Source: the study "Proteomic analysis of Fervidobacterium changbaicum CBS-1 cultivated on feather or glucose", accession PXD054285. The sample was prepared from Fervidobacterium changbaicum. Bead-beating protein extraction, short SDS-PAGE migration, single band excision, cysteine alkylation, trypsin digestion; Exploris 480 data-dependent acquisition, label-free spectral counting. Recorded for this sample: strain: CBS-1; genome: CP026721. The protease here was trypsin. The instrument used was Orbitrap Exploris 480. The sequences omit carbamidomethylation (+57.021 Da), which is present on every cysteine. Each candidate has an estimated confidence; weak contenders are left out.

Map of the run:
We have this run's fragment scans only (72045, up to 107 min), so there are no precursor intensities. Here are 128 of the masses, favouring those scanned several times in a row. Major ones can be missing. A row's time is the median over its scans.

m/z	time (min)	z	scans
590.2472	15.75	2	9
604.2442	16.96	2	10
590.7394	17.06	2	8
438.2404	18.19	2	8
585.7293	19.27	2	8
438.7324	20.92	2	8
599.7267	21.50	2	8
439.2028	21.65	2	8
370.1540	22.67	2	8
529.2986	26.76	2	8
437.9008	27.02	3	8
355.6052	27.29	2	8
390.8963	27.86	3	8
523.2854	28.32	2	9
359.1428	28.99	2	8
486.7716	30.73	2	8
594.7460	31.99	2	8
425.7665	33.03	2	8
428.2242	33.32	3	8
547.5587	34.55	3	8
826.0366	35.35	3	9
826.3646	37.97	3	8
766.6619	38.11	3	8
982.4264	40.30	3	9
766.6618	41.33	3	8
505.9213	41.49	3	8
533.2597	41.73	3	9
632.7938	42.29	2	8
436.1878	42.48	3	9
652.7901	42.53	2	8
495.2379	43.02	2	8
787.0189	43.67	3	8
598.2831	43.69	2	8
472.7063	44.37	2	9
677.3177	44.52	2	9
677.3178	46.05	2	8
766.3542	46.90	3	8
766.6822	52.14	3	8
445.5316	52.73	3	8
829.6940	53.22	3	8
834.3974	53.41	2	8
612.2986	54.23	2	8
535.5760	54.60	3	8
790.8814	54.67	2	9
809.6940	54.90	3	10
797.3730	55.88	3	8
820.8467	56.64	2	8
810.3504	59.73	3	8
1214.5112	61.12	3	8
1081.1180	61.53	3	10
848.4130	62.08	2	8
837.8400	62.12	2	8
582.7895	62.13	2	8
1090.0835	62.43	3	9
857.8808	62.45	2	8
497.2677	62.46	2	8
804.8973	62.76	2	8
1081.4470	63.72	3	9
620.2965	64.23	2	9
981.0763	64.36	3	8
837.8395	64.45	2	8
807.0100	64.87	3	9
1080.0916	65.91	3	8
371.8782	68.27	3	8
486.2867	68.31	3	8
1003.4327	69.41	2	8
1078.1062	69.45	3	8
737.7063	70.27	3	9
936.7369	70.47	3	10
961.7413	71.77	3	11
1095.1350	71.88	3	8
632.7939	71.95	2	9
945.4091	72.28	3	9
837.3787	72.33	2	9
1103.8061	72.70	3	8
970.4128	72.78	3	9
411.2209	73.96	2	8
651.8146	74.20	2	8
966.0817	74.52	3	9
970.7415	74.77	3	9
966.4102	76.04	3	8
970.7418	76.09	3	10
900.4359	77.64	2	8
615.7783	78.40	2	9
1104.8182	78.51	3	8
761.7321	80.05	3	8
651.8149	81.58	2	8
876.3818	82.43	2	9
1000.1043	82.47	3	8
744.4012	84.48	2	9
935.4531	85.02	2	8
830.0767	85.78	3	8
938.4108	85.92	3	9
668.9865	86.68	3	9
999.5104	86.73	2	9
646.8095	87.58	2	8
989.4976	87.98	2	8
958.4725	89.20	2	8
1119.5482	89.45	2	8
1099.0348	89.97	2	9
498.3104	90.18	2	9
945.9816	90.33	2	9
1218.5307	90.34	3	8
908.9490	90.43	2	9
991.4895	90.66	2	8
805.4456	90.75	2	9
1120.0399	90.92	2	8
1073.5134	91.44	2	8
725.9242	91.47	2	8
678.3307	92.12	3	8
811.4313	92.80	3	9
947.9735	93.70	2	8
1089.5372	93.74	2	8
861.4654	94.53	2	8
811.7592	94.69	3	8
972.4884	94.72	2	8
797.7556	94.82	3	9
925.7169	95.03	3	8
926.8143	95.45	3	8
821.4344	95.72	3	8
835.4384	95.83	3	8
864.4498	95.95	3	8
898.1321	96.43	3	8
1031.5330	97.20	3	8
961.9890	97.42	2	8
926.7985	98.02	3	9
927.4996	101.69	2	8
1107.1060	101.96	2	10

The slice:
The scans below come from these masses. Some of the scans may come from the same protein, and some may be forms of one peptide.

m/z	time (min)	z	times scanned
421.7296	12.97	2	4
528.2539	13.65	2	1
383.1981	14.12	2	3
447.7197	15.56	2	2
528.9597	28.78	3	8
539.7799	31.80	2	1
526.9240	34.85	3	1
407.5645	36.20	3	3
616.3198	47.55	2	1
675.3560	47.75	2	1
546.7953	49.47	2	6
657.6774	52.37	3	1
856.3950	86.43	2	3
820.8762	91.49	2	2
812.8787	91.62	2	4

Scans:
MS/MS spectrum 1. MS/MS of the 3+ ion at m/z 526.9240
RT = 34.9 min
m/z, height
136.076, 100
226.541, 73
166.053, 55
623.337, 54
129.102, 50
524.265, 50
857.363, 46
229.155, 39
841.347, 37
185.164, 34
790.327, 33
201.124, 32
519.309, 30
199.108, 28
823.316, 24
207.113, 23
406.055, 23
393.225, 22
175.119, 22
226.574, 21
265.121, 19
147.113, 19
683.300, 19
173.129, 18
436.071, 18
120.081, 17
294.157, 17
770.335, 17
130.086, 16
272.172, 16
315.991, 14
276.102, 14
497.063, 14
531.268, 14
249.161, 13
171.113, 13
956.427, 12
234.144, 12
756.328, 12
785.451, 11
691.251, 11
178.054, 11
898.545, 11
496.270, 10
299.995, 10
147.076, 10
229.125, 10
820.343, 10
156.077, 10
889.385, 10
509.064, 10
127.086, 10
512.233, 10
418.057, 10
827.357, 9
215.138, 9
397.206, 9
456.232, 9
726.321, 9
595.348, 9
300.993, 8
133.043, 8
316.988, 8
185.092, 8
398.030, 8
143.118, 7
Fragment assignments:
147.113  y1 +K
234.144  y2 +S
397.206  y3 +Y
199.108  y3²⁺
512.233  y4 +D
683.300  y6 +GN
770.335  y7 +S
857.363  y8 +S
956.427  y9 +V
294.157  b3 +HGV
393.225  b4 +V
524.265  b5 +M
623.337  b6 +V
129.102  y1-H2O
130.086  y1-NH3
496.270  a5
136.076  immonium Y
Proposed sequence: HGVVMVVSSGNDYSK
Est. probability: 0.99
Not ruled out: none close
Source protein: Peptidase S8 (CBS1_04240, A0ABX5QRB4)

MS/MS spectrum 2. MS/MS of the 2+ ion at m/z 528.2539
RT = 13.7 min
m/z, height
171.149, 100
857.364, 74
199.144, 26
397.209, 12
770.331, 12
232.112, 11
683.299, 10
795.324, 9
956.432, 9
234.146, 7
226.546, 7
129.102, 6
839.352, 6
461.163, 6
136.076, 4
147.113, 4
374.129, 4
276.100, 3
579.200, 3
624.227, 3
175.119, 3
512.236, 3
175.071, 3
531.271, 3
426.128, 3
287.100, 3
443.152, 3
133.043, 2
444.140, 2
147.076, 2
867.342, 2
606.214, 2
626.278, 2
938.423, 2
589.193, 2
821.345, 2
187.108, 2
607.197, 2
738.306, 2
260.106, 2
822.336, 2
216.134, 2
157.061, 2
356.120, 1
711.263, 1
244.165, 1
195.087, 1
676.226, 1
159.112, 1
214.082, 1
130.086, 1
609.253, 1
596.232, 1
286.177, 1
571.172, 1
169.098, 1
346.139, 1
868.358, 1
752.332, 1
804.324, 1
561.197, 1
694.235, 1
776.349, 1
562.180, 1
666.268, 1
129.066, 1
Compared with scan 1, the neutral mass is about 523.26 Da lighter. Recurring here: scan 1's y1, y2, y3, y4, y6, y7, y8 and y9.
Fragment assignments:
147.113  y1 +K
234.146  y2 +S
397.209  y3 +Y
512.236  y4 +D
626.278  y5 +N
683.299  y6 +G
770.331  y7 +S
857.364  y8 +S
956.432  y9 +V
199.144  b2 +VV
286.177  b3 +S
129.102  y1-H2O
130.086  y1-NH3
216.134  y2-H2O
609.253  y5-NH3
666.268  y6-NH3
839.352  y8-H2O
938.423  y9-H2O
171.149  a2
147.076  int SS-CO
157.061  int SS-H2O
159.112  int VS-CO
169.098  int VS-H2O
175.071  int SS
187.108  int VS
287.100  int GND
374.129  int SGND
136.076  immonium Y
Proposed sequence: VVSSGNDYSK
Est. probability: 0.99
Not ruled out: none close
Source protein: Peptidase S8 (CBS1_04240, A0ABX5QRB4)

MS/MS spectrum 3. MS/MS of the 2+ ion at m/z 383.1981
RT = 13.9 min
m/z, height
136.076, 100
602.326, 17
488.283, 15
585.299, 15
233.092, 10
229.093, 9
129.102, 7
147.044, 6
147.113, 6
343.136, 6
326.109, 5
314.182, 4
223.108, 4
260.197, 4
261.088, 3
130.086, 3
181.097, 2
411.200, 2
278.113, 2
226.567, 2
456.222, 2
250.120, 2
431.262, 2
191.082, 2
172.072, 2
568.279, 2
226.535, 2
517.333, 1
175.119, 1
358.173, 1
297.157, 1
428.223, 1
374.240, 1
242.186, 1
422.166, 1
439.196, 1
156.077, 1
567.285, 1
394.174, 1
Fragment assignments:
147.113  y1 +K
260.197  y2 +I
374.240  y3 +N
431.262  y4 +G
488.283  y5 +G
602.326  y6 +N
278.113  b2 +YN
129.102  y1-H2O
130.086  y1-NH3
242.186  y2-H2O
585.299  y6-NH3
261.088  b2-NH3
250.120  a2
172.072  int NG
229.093  int NGG
343.136  int NGGN
136.076  immonium Y
Proposed sequence: YNGGNIK
Est. probability: 0.99
Not ruled out: none close
Source protein: Peptidase S8 (CBS1_04240, A0ABX5QRB4)

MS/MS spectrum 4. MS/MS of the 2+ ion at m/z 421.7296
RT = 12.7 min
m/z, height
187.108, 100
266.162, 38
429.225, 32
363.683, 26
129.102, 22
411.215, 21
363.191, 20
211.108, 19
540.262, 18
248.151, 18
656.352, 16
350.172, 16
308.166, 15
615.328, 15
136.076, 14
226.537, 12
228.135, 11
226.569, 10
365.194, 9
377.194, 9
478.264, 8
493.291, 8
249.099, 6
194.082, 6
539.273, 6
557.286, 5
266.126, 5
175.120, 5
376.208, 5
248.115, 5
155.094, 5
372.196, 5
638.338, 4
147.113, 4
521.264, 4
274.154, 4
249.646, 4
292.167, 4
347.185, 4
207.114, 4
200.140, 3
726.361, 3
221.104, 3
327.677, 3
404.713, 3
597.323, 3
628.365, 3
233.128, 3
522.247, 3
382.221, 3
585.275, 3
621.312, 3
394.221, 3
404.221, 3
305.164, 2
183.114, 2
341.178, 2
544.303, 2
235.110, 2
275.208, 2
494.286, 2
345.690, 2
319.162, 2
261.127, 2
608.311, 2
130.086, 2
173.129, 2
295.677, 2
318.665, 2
Fragment assignments:
187.108  y2 +PA
350.172  y3 +Y
478.264  y4 +K
615.328  y5 +H
308.166  y5²⁺
372.196  y6²⁺ +Q
228.135  b2 +VQ
365.194  b3 +H
493.291  b4 +K
656.352  b5 +Y
726.361  y6-NH3
363.683  y6-NH3²⁺
211.108  b2-NH3
347.185  b3-H2O
638.338  b5-H2O
200.140  a2
266.126  int QH
266.162  int HK
292.167  int KY
394.221  int QHK
429.225  int HKY
557.286  int QHKY
136.076  immonium Y
Proposed sequence: VQHKYPA
Est. probability: 0.95
Not ruled out: none close
Source protein: Peptidase S8 (CBS1_04240, A0ABX5QRB4)

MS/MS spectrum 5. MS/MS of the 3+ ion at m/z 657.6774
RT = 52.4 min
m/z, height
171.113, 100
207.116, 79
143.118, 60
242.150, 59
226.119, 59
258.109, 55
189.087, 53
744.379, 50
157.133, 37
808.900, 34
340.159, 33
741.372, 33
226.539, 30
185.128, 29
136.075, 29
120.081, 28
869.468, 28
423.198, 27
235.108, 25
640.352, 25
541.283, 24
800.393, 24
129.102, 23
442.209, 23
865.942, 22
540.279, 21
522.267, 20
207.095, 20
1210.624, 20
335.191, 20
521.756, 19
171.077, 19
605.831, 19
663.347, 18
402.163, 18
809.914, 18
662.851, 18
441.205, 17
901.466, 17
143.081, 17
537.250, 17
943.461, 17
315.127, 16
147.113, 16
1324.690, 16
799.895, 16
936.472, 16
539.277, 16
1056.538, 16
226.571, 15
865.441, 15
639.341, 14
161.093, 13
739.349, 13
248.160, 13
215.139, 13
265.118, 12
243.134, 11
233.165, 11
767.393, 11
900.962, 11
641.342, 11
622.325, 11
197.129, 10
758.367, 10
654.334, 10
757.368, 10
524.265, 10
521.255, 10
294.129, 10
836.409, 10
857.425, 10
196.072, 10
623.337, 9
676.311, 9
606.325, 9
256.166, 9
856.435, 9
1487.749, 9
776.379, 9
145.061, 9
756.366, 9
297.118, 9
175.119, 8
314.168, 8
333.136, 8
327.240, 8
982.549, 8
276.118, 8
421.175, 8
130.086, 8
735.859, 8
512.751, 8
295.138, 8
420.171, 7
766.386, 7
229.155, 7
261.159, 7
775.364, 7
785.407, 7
Fragment assignments:
147.113  y1 +K
248.160  y2 +T
335.191  y3 +S
539.277  y5 +GF
741.372  y7 +TT
869.468  y8 +K
982.549  y9 +I
1210.624  y12 +GGN
605.831  y12²⁺
1324.690  y13 +N
662.851  y13²⁺
1487.749  y14 +Y
744.379  y14²⁺
808.900  y15²⁺ +E
865.441  y16²⁺ +L
900.962  y17²⁺ +A
936.472  y18²⁺ +A
171.113  b2 +VA
242.150  b3 +A
129.102  y1-H2O
130.086  y1-NH3
622.325  y6-H2O
654.334  y13-NH3²⁺
735.859  y14-NH3²⁺
799.895  y15-H2O²⁺
856.435  y16-H2O²⁺
800.393  b8-H2O
857.425  b9-H2O
809.914  b16-H2O²⁺
143.118  a2
256.166  int AAL
314.168  int ALE
120.081  immonium F
136.075  immonium Y
663.347  y13²⁺ M+1
865.942  y16²⁺ M+1
901.466  y17²⁺ M+1
Proposed sequence: VAALEYNGGNIKTTGFSTK
Est. probability: 0.99
Not ruled out: none close
Source protein: Peptidase S8 (CBS1_04240, A0ABX5QRB4)

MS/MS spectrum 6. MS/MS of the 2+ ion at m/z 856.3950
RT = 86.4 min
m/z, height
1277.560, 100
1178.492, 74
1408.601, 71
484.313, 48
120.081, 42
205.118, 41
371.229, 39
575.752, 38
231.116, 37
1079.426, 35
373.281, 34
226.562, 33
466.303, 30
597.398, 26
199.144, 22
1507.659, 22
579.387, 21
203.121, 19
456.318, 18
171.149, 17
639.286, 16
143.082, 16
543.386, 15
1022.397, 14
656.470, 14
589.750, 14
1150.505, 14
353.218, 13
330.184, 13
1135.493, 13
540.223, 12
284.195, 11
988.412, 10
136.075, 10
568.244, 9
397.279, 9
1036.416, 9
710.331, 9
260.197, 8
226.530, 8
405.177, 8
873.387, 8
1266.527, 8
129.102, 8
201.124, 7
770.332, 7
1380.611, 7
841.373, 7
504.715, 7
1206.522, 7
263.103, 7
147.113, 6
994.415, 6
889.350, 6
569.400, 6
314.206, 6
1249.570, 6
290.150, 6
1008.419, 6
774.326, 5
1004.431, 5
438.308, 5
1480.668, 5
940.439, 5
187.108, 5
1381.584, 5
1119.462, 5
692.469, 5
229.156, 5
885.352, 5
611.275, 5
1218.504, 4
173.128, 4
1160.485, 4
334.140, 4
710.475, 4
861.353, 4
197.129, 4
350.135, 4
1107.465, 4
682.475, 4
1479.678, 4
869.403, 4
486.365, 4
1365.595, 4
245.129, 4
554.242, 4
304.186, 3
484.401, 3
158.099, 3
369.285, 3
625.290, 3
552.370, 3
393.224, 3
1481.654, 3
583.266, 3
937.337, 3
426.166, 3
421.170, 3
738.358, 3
Fragment assignments:
205.118  y2 +VS
304.186  y3 +V
143.082  b2 +AA
290.150  b3 +F
405.177  b4 +D
568.244  b5 +Y
885.352  b8 +AMD
1022.397  b9 +H
1079.426  b10 +G
540.223  b10²⁺
1178.492  b11 +V
589.750  b11²⁺
1277.560  b12 +V
1408.601  b13 +M
1507.659  b14 +V
187.108  y2-H2O
1160.485  b11-H2O
994.415  a9
1150.505  a11
1249.570  a12
1380.611  a13
1479.678  a14
330.184  int VVM
334.140  int AFD
350.135  int DYA
393.224  int HGVV
426.166  int FDY
120.081  immonium F
136.075  immonium Y
Proposed sequence: AAFDYAMDHGVVMVVS
Est. probability: 0.99
Not ruled out: none close
Source protein: Peptidase S8 (CBS1_04240, A0ABX5QRB4)

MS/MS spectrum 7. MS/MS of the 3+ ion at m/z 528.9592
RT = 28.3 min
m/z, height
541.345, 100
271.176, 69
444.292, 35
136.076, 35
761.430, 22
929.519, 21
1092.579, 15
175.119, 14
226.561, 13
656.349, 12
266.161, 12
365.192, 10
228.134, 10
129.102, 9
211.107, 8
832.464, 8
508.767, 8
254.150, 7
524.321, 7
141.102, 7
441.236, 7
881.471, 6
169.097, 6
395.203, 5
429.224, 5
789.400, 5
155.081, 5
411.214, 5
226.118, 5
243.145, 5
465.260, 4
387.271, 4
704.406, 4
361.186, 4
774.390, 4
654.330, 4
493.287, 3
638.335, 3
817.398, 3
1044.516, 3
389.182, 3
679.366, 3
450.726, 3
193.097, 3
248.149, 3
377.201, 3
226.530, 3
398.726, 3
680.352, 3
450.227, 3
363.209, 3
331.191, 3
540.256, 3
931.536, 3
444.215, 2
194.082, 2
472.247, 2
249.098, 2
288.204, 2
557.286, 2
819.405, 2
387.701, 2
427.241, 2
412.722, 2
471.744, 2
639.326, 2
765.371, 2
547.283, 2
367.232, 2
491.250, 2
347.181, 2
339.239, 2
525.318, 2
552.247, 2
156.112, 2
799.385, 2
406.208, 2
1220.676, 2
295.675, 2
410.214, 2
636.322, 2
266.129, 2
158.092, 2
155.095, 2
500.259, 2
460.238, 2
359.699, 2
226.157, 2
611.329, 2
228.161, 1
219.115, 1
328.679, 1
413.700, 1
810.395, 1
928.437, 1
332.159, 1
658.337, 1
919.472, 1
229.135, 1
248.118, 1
Compared with scan 4, this peptide measures about 742.41 Da heavier. The peaks in common include scan 4's b2, b3, b4 and b5. Shifted by that mass, divided by the ion's charge: scan 4's y2 to 929.519 (y9 here), y3 to 1092.579 (y10 here), y4 to 1220.676 (y11 here), y5²⁺ to 679.366 (y12²⁺ here).
Fragment assignments:
175.119  y1 +R
288.204  y2 +I
387.271  y3 +V
444.292  y4 +G
541.345  y5 +P
271.176  y5²⁺
704.406  y6 +Y
761.430  y7 +G
832.464  y8 +A
929.519  y9 +P
465.260  y9²⁺
1092.579  y10 +Y
1220.676  y11 +K
679.366  y12²⁺ +H
228.134  b2 +VQ
365.192  b3 +H
493.287  b4 +K
656.349  b5 +Y
328.679  b5²⁺
377.201  b6²⁺ +P
412.722  b7²⁺ +A
441.236  b8²⁺ +G
1044.516  b9 +Y
158.092  y1-NH3
524.321  y5-NH3
211.107  b2-NH3
347.181  b3-H2O
638.335  b5-H2O
639.326  b5-NH3
141.102  int PA-CO
155.081  int PG
169.097  int PA
226.118  int PAG
254.150  int PGV
266.161  int HK
332.159  int YPA
367.232  int PGVI
389.182  int YPAG
429.224  int HKY
557.286  int QHKY
136.076  immonium Y
Proposed sequence: VQHKYPAGYPGVIR
Est. probability: 0.99
Not ruled out: none close
Source protein: Peptidase S8 (CBS1_04240, A0ABX5QRB4)

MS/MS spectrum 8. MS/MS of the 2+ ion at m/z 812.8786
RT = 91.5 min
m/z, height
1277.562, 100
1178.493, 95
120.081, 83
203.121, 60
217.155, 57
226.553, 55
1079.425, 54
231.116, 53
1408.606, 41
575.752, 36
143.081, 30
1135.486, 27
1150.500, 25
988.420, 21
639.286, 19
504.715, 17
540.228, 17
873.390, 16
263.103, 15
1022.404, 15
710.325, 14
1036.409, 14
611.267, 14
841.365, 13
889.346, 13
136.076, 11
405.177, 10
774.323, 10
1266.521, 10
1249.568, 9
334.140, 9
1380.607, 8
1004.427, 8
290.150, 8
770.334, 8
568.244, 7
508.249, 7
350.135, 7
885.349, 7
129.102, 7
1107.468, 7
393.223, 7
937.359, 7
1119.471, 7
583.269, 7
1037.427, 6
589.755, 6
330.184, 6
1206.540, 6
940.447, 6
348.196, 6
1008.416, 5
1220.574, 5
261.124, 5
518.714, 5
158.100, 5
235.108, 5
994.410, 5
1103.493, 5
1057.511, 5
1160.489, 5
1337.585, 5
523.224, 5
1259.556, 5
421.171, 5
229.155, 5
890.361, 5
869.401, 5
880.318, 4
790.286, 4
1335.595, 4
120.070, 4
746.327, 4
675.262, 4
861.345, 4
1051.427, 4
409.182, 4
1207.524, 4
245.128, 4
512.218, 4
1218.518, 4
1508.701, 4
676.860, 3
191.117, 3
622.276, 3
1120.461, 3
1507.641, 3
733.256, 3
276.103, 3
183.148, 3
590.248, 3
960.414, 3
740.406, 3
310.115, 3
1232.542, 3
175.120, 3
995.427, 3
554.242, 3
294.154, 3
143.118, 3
Relative to scan 6, this peptide measures about 87.03 Da lighter. The peaks in common include scan 6's b5, b8, b9, b10, b11, b11²⁺, b12 and b13. Shifted by that mass: that scan's y3 to 217.155 (y2 here).
Fragment assignments:
217.155  y2 +VV
348.196  y3 +M
740.406  y7
1057.511  y10 +AMD
1220.574  y11 +Y
1335.595  y12 +D
143.081  b2 +AA
290.150  b3 +F
405.177  b4 +D
568.244  b5 +Y
639.286  b6 +A
885.349  b8 +MD
1022.404  b9 +H
1079.425  b10 +G
1178.493  b11 +V
589.755  b11²⁺
1277.562  b12 +V
1408.606  b13 +M
330.184  y3-H2O
1160.489  b11-H2O
1259.556  b12-H2O
994.410  a9
1051.427  a10
1150.500  a11
1249.568  a12
1380.607  a13
203.121  int VM-CO
231.116  int VM
235.108  int YA
263.103  int FD
294.154  int HGV
310.115  int DHG
334.140  int AFD
350.135  int DYA
393.223  int HGVV
409.182  int DHGV
120.081  immonium F
136.076  immonium Y
Proposed sequence: AAFDYAMDHGVVMVV
Est. probability: 0.99
Not ruled out: none close
Source protein: Peptidase S8 (CBS1_04240, A0ABX5QRB4)

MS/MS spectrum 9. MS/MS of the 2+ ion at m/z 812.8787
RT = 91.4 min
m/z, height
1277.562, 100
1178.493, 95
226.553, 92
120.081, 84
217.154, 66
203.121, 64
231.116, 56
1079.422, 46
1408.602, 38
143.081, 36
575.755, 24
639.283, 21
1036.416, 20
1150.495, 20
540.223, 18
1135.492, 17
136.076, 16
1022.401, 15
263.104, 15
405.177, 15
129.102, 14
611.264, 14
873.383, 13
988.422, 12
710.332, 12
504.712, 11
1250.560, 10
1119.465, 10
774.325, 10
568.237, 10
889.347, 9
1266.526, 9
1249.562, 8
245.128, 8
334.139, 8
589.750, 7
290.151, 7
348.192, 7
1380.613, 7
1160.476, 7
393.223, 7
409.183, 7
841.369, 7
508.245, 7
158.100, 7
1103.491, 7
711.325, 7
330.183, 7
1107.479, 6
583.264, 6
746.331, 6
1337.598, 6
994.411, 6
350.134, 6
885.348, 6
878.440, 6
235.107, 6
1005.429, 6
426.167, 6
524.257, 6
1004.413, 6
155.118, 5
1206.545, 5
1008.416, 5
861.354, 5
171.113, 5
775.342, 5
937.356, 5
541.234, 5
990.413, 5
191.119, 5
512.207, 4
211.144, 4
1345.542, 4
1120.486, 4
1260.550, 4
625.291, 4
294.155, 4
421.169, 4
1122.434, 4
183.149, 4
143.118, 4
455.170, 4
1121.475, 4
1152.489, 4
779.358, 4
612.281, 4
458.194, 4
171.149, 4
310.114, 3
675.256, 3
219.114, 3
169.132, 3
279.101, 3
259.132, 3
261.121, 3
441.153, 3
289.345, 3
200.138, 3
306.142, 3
The same precursor as scan 8 and at about the same time. Shared peaks include scan 8's b9, b10, b11, b11²⁺, b12, b13, y2 and y3.
Fragment assignments:
217.154  y2 +VV
348.192  y3 +M
143.081  b2 +AA
290.151  b3 +F
405.177  b4 +D
568.237  b5 +Y
639.283  b6 +A
885.348  b8 +MD
1022.401  b9 +H
1079.422  b10 +G
540.223  b10²⁺
1178.493  b11 +V
589.750  b11²⁺
1277.562  b12 +V
1408.602  b13 +M
330.183  y3-H2O
1160.476  b11-H2O
994.411  a9
1150.495  a11
1249.562  a12
1380.613  a13
191.119  int AF-CO
203.121  int VM-CO
219.114  int AF
231.116  int VM
235.107  int YA
263.104  int FD
294.155  int HGV
310.114  int DHG
334.139  int AFD
350.134  int DYA
393.223  int HGVV
409.183  int DHGV
426.167  int FDY
441.153  int MDHG
455.170  int AMDH
120.081  immonium F
136.076  immonium Y
1250.560  a12 M+1
Proposed sequence: AAFDYAMDHGVVMVV
Est. probability: 0.99
Not ruled out: none close
Source protein: Peptidase S8 (CBS1_04240, A0ABX5QRB4)

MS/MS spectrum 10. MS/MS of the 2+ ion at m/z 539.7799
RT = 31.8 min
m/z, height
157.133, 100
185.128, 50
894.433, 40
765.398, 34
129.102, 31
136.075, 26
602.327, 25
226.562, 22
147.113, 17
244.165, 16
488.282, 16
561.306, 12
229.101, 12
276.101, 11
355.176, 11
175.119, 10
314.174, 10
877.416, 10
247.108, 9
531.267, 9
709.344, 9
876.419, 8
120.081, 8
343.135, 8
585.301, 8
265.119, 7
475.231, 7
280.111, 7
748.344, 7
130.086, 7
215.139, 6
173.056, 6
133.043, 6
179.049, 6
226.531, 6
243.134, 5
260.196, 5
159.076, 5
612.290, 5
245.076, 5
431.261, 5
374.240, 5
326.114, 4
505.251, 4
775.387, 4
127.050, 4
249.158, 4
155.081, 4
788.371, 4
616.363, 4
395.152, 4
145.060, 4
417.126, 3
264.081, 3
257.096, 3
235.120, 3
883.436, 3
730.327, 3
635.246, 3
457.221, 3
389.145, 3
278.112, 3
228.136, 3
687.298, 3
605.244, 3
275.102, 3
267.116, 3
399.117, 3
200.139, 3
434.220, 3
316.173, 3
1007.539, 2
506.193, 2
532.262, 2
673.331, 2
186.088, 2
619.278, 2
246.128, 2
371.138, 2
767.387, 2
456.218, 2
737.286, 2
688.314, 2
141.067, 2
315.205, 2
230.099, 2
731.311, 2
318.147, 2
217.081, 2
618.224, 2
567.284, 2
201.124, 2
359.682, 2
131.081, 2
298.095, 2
Against scan 3, the neutral mass is about 313.16 Da heavier. Recurring here: that scan's y1, y2, y3, y4, y5 and y6.
Fragment assignments:
147.113  y1 +K
260.196  y2 +I
374.240  y3 +N
431.261  y4 +G
488.282  y5 +G
602.327  y6 +N
894.433  y8 +EY
185.128  b2 +AL
314.174  b3 +E
129.102  y1-H2O
130.086  y1-NH3
585.301  y6-NH3
876.419  y8-H2O
157.133  a2
531.267  precursor-NH3²⁺
200.139  int NI-CO
215.139  int LE-CO
228.136  int NI
243.134  int LE
278.112  int YN
343.135  int NGGN
136.075  immonium Y
Proposed sequence: ALEYNGGNIK
Est. probability: 0.99
Not ruled out: none close
Source protein: Peptidase S8 (CBS1_04240, A0ABX5QRB4)

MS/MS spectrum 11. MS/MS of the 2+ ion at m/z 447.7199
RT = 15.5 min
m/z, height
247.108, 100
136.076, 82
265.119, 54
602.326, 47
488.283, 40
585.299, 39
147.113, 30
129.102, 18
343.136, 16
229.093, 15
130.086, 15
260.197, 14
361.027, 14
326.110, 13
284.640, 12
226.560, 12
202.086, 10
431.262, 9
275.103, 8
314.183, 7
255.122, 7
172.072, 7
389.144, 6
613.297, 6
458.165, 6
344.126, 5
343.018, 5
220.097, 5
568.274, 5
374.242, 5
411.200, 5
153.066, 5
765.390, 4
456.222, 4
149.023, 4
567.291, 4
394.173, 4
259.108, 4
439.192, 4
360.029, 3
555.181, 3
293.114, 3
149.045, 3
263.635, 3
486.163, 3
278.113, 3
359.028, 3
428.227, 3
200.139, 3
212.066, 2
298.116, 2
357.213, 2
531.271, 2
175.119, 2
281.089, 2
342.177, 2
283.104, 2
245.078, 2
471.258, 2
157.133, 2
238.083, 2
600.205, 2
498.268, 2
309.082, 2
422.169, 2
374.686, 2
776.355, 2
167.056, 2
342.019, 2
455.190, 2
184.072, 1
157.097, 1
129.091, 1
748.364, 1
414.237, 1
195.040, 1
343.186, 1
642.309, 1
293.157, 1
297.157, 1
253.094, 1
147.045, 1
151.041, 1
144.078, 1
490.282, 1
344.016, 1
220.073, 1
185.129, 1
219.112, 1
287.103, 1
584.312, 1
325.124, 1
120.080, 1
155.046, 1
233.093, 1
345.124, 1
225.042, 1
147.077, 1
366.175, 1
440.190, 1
Against scan 3, the neutral mass is about 129.04 Da heavier. Shared peaks include that scan's y1, y2, y3, y4, y5 and y6.
Fragment assignments:
147.113  y1 +K
260.197  y2 +I
374.242  y3 +N
431.262  y4 +G
488.283  y5 +G
602.326  y6 +N
765.390  y7 +Y
293.114  b2 +EY
129.102  y1-H2O
130.086  y1-NH3
357.213  y3-NH3
414.237  y4-NH3
471.258  y5-NH3
585.299  y6-NH3
293.157  y6-NH3²⁺
748.364  y7-NH3
374.686  y7-NH3²⁺
275.103  b2-H2O
389.144  b3-H2O
265.119  a2
144.078  int NG-CO
172.072  int NG
229.093  int NGG
278.113  int YN
342.177  int GGNI
343.136  int NGGN
136.076  immonium Y
Proposed sequence: EYNGGNIK
Est. probability: 0.99
Not ruled out: none close
Source protein: Peptidase S8 (CBS1_04240, A0ABX5QRB4)

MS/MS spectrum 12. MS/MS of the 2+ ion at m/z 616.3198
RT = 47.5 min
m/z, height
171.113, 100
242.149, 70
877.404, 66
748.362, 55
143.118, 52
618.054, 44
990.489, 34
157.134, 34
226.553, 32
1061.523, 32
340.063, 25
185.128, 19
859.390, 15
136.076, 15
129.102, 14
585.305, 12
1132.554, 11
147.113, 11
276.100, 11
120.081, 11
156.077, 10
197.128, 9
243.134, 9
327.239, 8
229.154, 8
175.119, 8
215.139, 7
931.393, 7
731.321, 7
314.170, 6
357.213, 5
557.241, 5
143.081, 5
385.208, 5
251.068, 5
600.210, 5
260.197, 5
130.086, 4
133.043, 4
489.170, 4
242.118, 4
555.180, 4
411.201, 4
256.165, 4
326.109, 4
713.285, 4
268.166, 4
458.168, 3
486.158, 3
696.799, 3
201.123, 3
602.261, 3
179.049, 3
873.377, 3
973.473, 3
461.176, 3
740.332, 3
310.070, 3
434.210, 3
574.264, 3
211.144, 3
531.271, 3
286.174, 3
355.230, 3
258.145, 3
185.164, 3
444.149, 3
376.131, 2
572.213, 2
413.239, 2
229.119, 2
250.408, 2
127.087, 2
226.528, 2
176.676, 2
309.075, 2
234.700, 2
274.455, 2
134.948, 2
Compared with scan 5, this peptide measures about 739.39 Da lighter. Recurring here: that scan's b2, b3 and y1. Shifted by that mass, divided by the ion's charge: scan 5's y13 to 585.305 (y6 here), y14 to 748.362 (y7 here), y17²⁺ to 531.271 (y10²⁺ here).
Fragment assignments:
147.113  y1 +K
260.197  y2 +I
357.213  y3 +N[-17.0265]
585.305  y6 +NGG
748.362  y7 +Y
877.404  y8 +E
990.489  y9 +L
1061.523  y10 +A
531.271  y10²⁺
1132.554  y11 +A
171.113  b2 +VA
242.149  b3 +A
355.230  b4 +L
129.102  y1-H2O
130.086  y1-NH3
859.390  y8-H2O
143.118  a2
327.239  a4
143.081  int AA
157.134  int AL-CO
185.128  int AL
215.139  int LE-CO
243.134  int LE
256.165  int AAL
314.170  int ALE
326.109  int NGGN[-17.0265]
385.208  int AALE
136.076  immonium Y
Proposed sequence: VAALEYNGGN[-17.0265]IK
Est. probability: 0.55
Not ruled out: VAALEYN[-17.0265]GGNIK, 0.15
Source protein: Peptidase S8 (CBS1_04240, A0ABX5QRB4), if the peptide is right

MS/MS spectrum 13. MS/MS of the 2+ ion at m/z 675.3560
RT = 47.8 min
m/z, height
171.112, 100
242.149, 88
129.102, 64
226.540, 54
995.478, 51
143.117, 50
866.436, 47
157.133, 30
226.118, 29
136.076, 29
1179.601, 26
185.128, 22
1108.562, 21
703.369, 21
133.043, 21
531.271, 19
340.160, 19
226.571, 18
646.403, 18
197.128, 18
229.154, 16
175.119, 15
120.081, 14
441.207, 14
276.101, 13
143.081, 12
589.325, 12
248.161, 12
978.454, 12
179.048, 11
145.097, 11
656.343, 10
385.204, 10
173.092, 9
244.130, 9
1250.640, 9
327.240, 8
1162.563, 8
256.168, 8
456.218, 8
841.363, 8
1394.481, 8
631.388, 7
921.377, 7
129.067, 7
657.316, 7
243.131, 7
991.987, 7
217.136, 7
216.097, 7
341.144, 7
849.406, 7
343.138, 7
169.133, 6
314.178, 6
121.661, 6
Relative to scan 5, this peptide measures about 621.31 Da lighter. Recurring here: scan 5's b2 and b3. Moved by the same mass: that scan's y8 to 248.161 (y2 here), y12 to 589.325 (y6 here), y13 to 703.369 (y7 here), y14 to 866.436 (y8 here).
Fragment assignments:
248.161  y2 +KT
589.325  y6
703.369  y7 +N
866.436  y8 +Y
995.478  y9 +E
1108.562  y10 +L
1179.601  y11 +A
1250.640  y12 +A
171.112  b2 +VA
242.149  b3 +A
849.406  y8-NH3
978.454  y9-NH3
1162.563  y11-NH3
143.117  a2
143.081  int AA
157.133  int AL-CO
185.128  int AL
243.131  int LE
343.138  int NGGN
136.076  immonium Y
Proposed sequence: VAALEYNGGNIKT
Est. probability: 0.99
Not ruled out: none close
Source protein: Peptidase S8 (CBS1_04240, A0ABX5QRB4)

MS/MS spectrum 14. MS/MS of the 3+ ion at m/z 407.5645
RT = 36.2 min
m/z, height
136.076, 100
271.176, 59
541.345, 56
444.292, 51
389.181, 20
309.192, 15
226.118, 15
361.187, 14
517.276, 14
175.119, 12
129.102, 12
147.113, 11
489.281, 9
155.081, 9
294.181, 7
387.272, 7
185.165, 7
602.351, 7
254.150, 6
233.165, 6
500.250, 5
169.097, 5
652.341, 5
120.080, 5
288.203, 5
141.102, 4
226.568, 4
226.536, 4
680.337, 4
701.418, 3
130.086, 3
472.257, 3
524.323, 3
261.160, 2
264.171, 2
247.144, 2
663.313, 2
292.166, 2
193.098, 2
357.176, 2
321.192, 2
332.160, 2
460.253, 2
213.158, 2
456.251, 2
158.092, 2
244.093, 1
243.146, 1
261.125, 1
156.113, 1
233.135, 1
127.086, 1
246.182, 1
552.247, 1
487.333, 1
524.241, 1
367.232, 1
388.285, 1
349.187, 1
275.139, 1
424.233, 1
Compared with scan 7, this peptide measures about 364.18 Da lighter. The peaks in common include scan 7's y1, y2, y3, y4, y5 and y5²⁺. Shifted by that mass: that scan's b5 to 292.166 (b2 here), b9 to 680.337 (b6 here).
Fragment assignments:
175.119  y1 +R
288.203  y2 +I
387.272  y3 +V
444.292  y4 +G
541.345  y5 +P
271.176  y5²⁺
292.166  b2 +KY
460.253  b4 +PA
517.276  b5 +G
680.337  b6 +Y
158.092  y1-NH3
524.323  y5-NH3
275.139  b2-NH3
500.250  b5-NH3
663.313  b6-NH3
332.160  b6-NH3²⁺
264.171  a2
489.281  a5
652.341  a6
127.086  int PG-CO
141.102  int PA-CO
155.081  int PG
169.097  int PA
185.165  int VI-CO
213.158  int VI
226.118  int PAG
254.150  int PGV
261.125  int YP
367.232  int PGVI
389.181  int YPAG
136.076  immonium Y
Proposed sequence: KYPAGYPGVIR
Est. probability: 0.99
Not ruled out: none close
Source protein: Peptidase S8 (CBS1_04240, A0ABX5QRB4)

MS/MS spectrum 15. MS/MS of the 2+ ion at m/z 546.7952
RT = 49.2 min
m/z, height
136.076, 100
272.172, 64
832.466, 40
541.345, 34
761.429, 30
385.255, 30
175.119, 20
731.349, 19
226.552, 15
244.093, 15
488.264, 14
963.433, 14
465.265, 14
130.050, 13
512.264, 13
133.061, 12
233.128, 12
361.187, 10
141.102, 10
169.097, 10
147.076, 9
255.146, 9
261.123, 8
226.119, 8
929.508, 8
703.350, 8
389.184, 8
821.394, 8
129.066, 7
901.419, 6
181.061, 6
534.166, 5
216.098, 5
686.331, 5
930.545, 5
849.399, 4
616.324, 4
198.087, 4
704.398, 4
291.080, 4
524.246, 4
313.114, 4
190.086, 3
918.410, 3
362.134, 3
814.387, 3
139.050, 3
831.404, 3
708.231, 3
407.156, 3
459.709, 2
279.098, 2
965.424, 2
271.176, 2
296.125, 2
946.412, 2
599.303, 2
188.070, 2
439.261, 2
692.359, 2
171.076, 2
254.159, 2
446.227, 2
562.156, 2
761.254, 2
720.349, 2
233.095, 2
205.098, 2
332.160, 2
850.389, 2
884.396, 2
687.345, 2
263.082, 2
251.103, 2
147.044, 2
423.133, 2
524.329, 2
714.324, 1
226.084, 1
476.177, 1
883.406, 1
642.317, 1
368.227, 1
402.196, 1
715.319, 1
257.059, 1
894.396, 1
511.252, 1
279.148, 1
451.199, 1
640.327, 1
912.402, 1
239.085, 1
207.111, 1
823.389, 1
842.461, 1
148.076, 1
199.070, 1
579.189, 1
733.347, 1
Against scan 14, the neutral mass is about 128.10 Da lighter. Shared peaks include that scan's y1, y5 and y5²⁺. Shifted by that mass: that scan's b4 to 332.160 (b3 here), b5 to 389.184 (b4 here).
Fragment assignments:
175.119  y1 +R
541.345  y5
271.176  y5²⁺
761.429  y7 +GY
832.466  y8 +A
465.265  y9²⁺ +P
261.123  b2 +YP
332.160  b3 +A
389.184  b4 +G
233.128  a2
361.187  a4
226.119  int PAG
136.076  immonium Y
Proposed sequence: YPAGYPGVIR
Est. probability: 0.99
Not ruled out: none close
Source protein: Peptidase S8 (CBS1_04240, A0ABX5QRB4)

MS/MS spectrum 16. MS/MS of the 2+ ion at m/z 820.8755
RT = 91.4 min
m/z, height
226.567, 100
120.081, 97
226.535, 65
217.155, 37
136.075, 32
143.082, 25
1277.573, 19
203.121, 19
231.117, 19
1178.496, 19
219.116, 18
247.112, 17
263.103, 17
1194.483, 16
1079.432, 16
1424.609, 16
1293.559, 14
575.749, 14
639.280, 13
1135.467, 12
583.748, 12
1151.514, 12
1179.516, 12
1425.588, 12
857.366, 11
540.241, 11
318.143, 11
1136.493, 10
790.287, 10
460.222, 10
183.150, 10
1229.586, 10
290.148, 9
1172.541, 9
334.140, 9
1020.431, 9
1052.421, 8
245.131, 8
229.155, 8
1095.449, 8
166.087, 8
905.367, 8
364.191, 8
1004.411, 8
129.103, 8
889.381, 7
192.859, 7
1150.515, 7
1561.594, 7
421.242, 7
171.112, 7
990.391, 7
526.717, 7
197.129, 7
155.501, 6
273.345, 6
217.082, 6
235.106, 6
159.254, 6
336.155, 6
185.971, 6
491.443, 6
Relative to scan 9, the neutral mass is about 15.99 Da heavier. Shared peaks include that scan's b2, b3, b6, b10, b11, b12 and y2. Shifted by that mass: scan 9's b13 to 1424.609, y3 to 364.191.
Fragment assignments:
217.155  y2 +VV
364.191  y3 +M[+15.9949]
143.082  b2 +AA
290.148  b3 +F
639.280  b6 +DYA
1079.432  b10
1178.496  b11 +V
1277.573  b12 +V
1424.609  b13 +M[+15.9949]
1004.411  b9-H2O
334.140  int AFD
120.081  immonium F
136.075  immonium Y
Proposed sequence: AAFDYAMDHGVVM[+15.9949]VV
Est. probability: 0.95
Not ruled out: none close
Source protein: Peptidase S8 (CBS1_04240, A0ABX5QRB4)

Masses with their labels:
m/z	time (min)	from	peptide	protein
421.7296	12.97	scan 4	VQHKYPA	Peptidase S8 (A0ABX5QRB4)
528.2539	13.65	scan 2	VVSSGNDYSK	Peptidase S8 (A0ABX5QRB4)
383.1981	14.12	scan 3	YNGGNIK	Peptidase S8 (A0ABX5QRB4)
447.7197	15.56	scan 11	EYNGGNIK	Peptidase S8 (A0ABX5QRB4)
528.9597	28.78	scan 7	VQHKYPAGYPGVIR	Peptidase S8 (A0ABX5QRB4)
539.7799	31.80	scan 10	ALEYNGGNIK	Peptidase S8 (A0ABX5QRB4)
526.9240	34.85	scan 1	HGVVMVVSSGNDYSK	Peptidase S8 (A0ABX5QRB4)
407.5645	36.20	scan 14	KYPAGYPGVIR	Peptidase S8 (A0ABX5QRB4)
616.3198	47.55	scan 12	VAALEYNGGN[-17.0265]IK (uncertain)	Peptidase S8 (A0ABX5QRB4), if the peptide is right
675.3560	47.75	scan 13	VAALEYNGGNIKT	Peptidase S8 (A0ABX5QRB4)
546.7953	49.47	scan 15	YPAGYPGVIR	Peptidase S8 (A0ABX5QRB4)
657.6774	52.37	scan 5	VAALEYNGGNIKTTGFSTK	Peptidase S8 (A0ABX5QRB4)
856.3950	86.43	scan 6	AAFDYAMDHGVVMVVS	Peptidase S8 (A0ABX5QRB4)
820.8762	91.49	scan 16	AAFDYAMDHGVVM[+15.9949]VV	Peptidase S8 (A0ABX5QRB4)
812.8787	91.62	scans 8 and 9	AAFDYAMDHGVVMVV	Peptidase S8 (A0ABX5QRB4)

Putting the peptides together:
- Scans 1, 2, 3, 4, 5, 6, 7, 8, 9, 10, 11, 13, 14, 15 and 16: 13 peptides of Peptidase S8 (CBS1_04240, A0ABX5QRB4). These scans cover residues 302-357 of its 686 residues. Scan 12 may belong here too.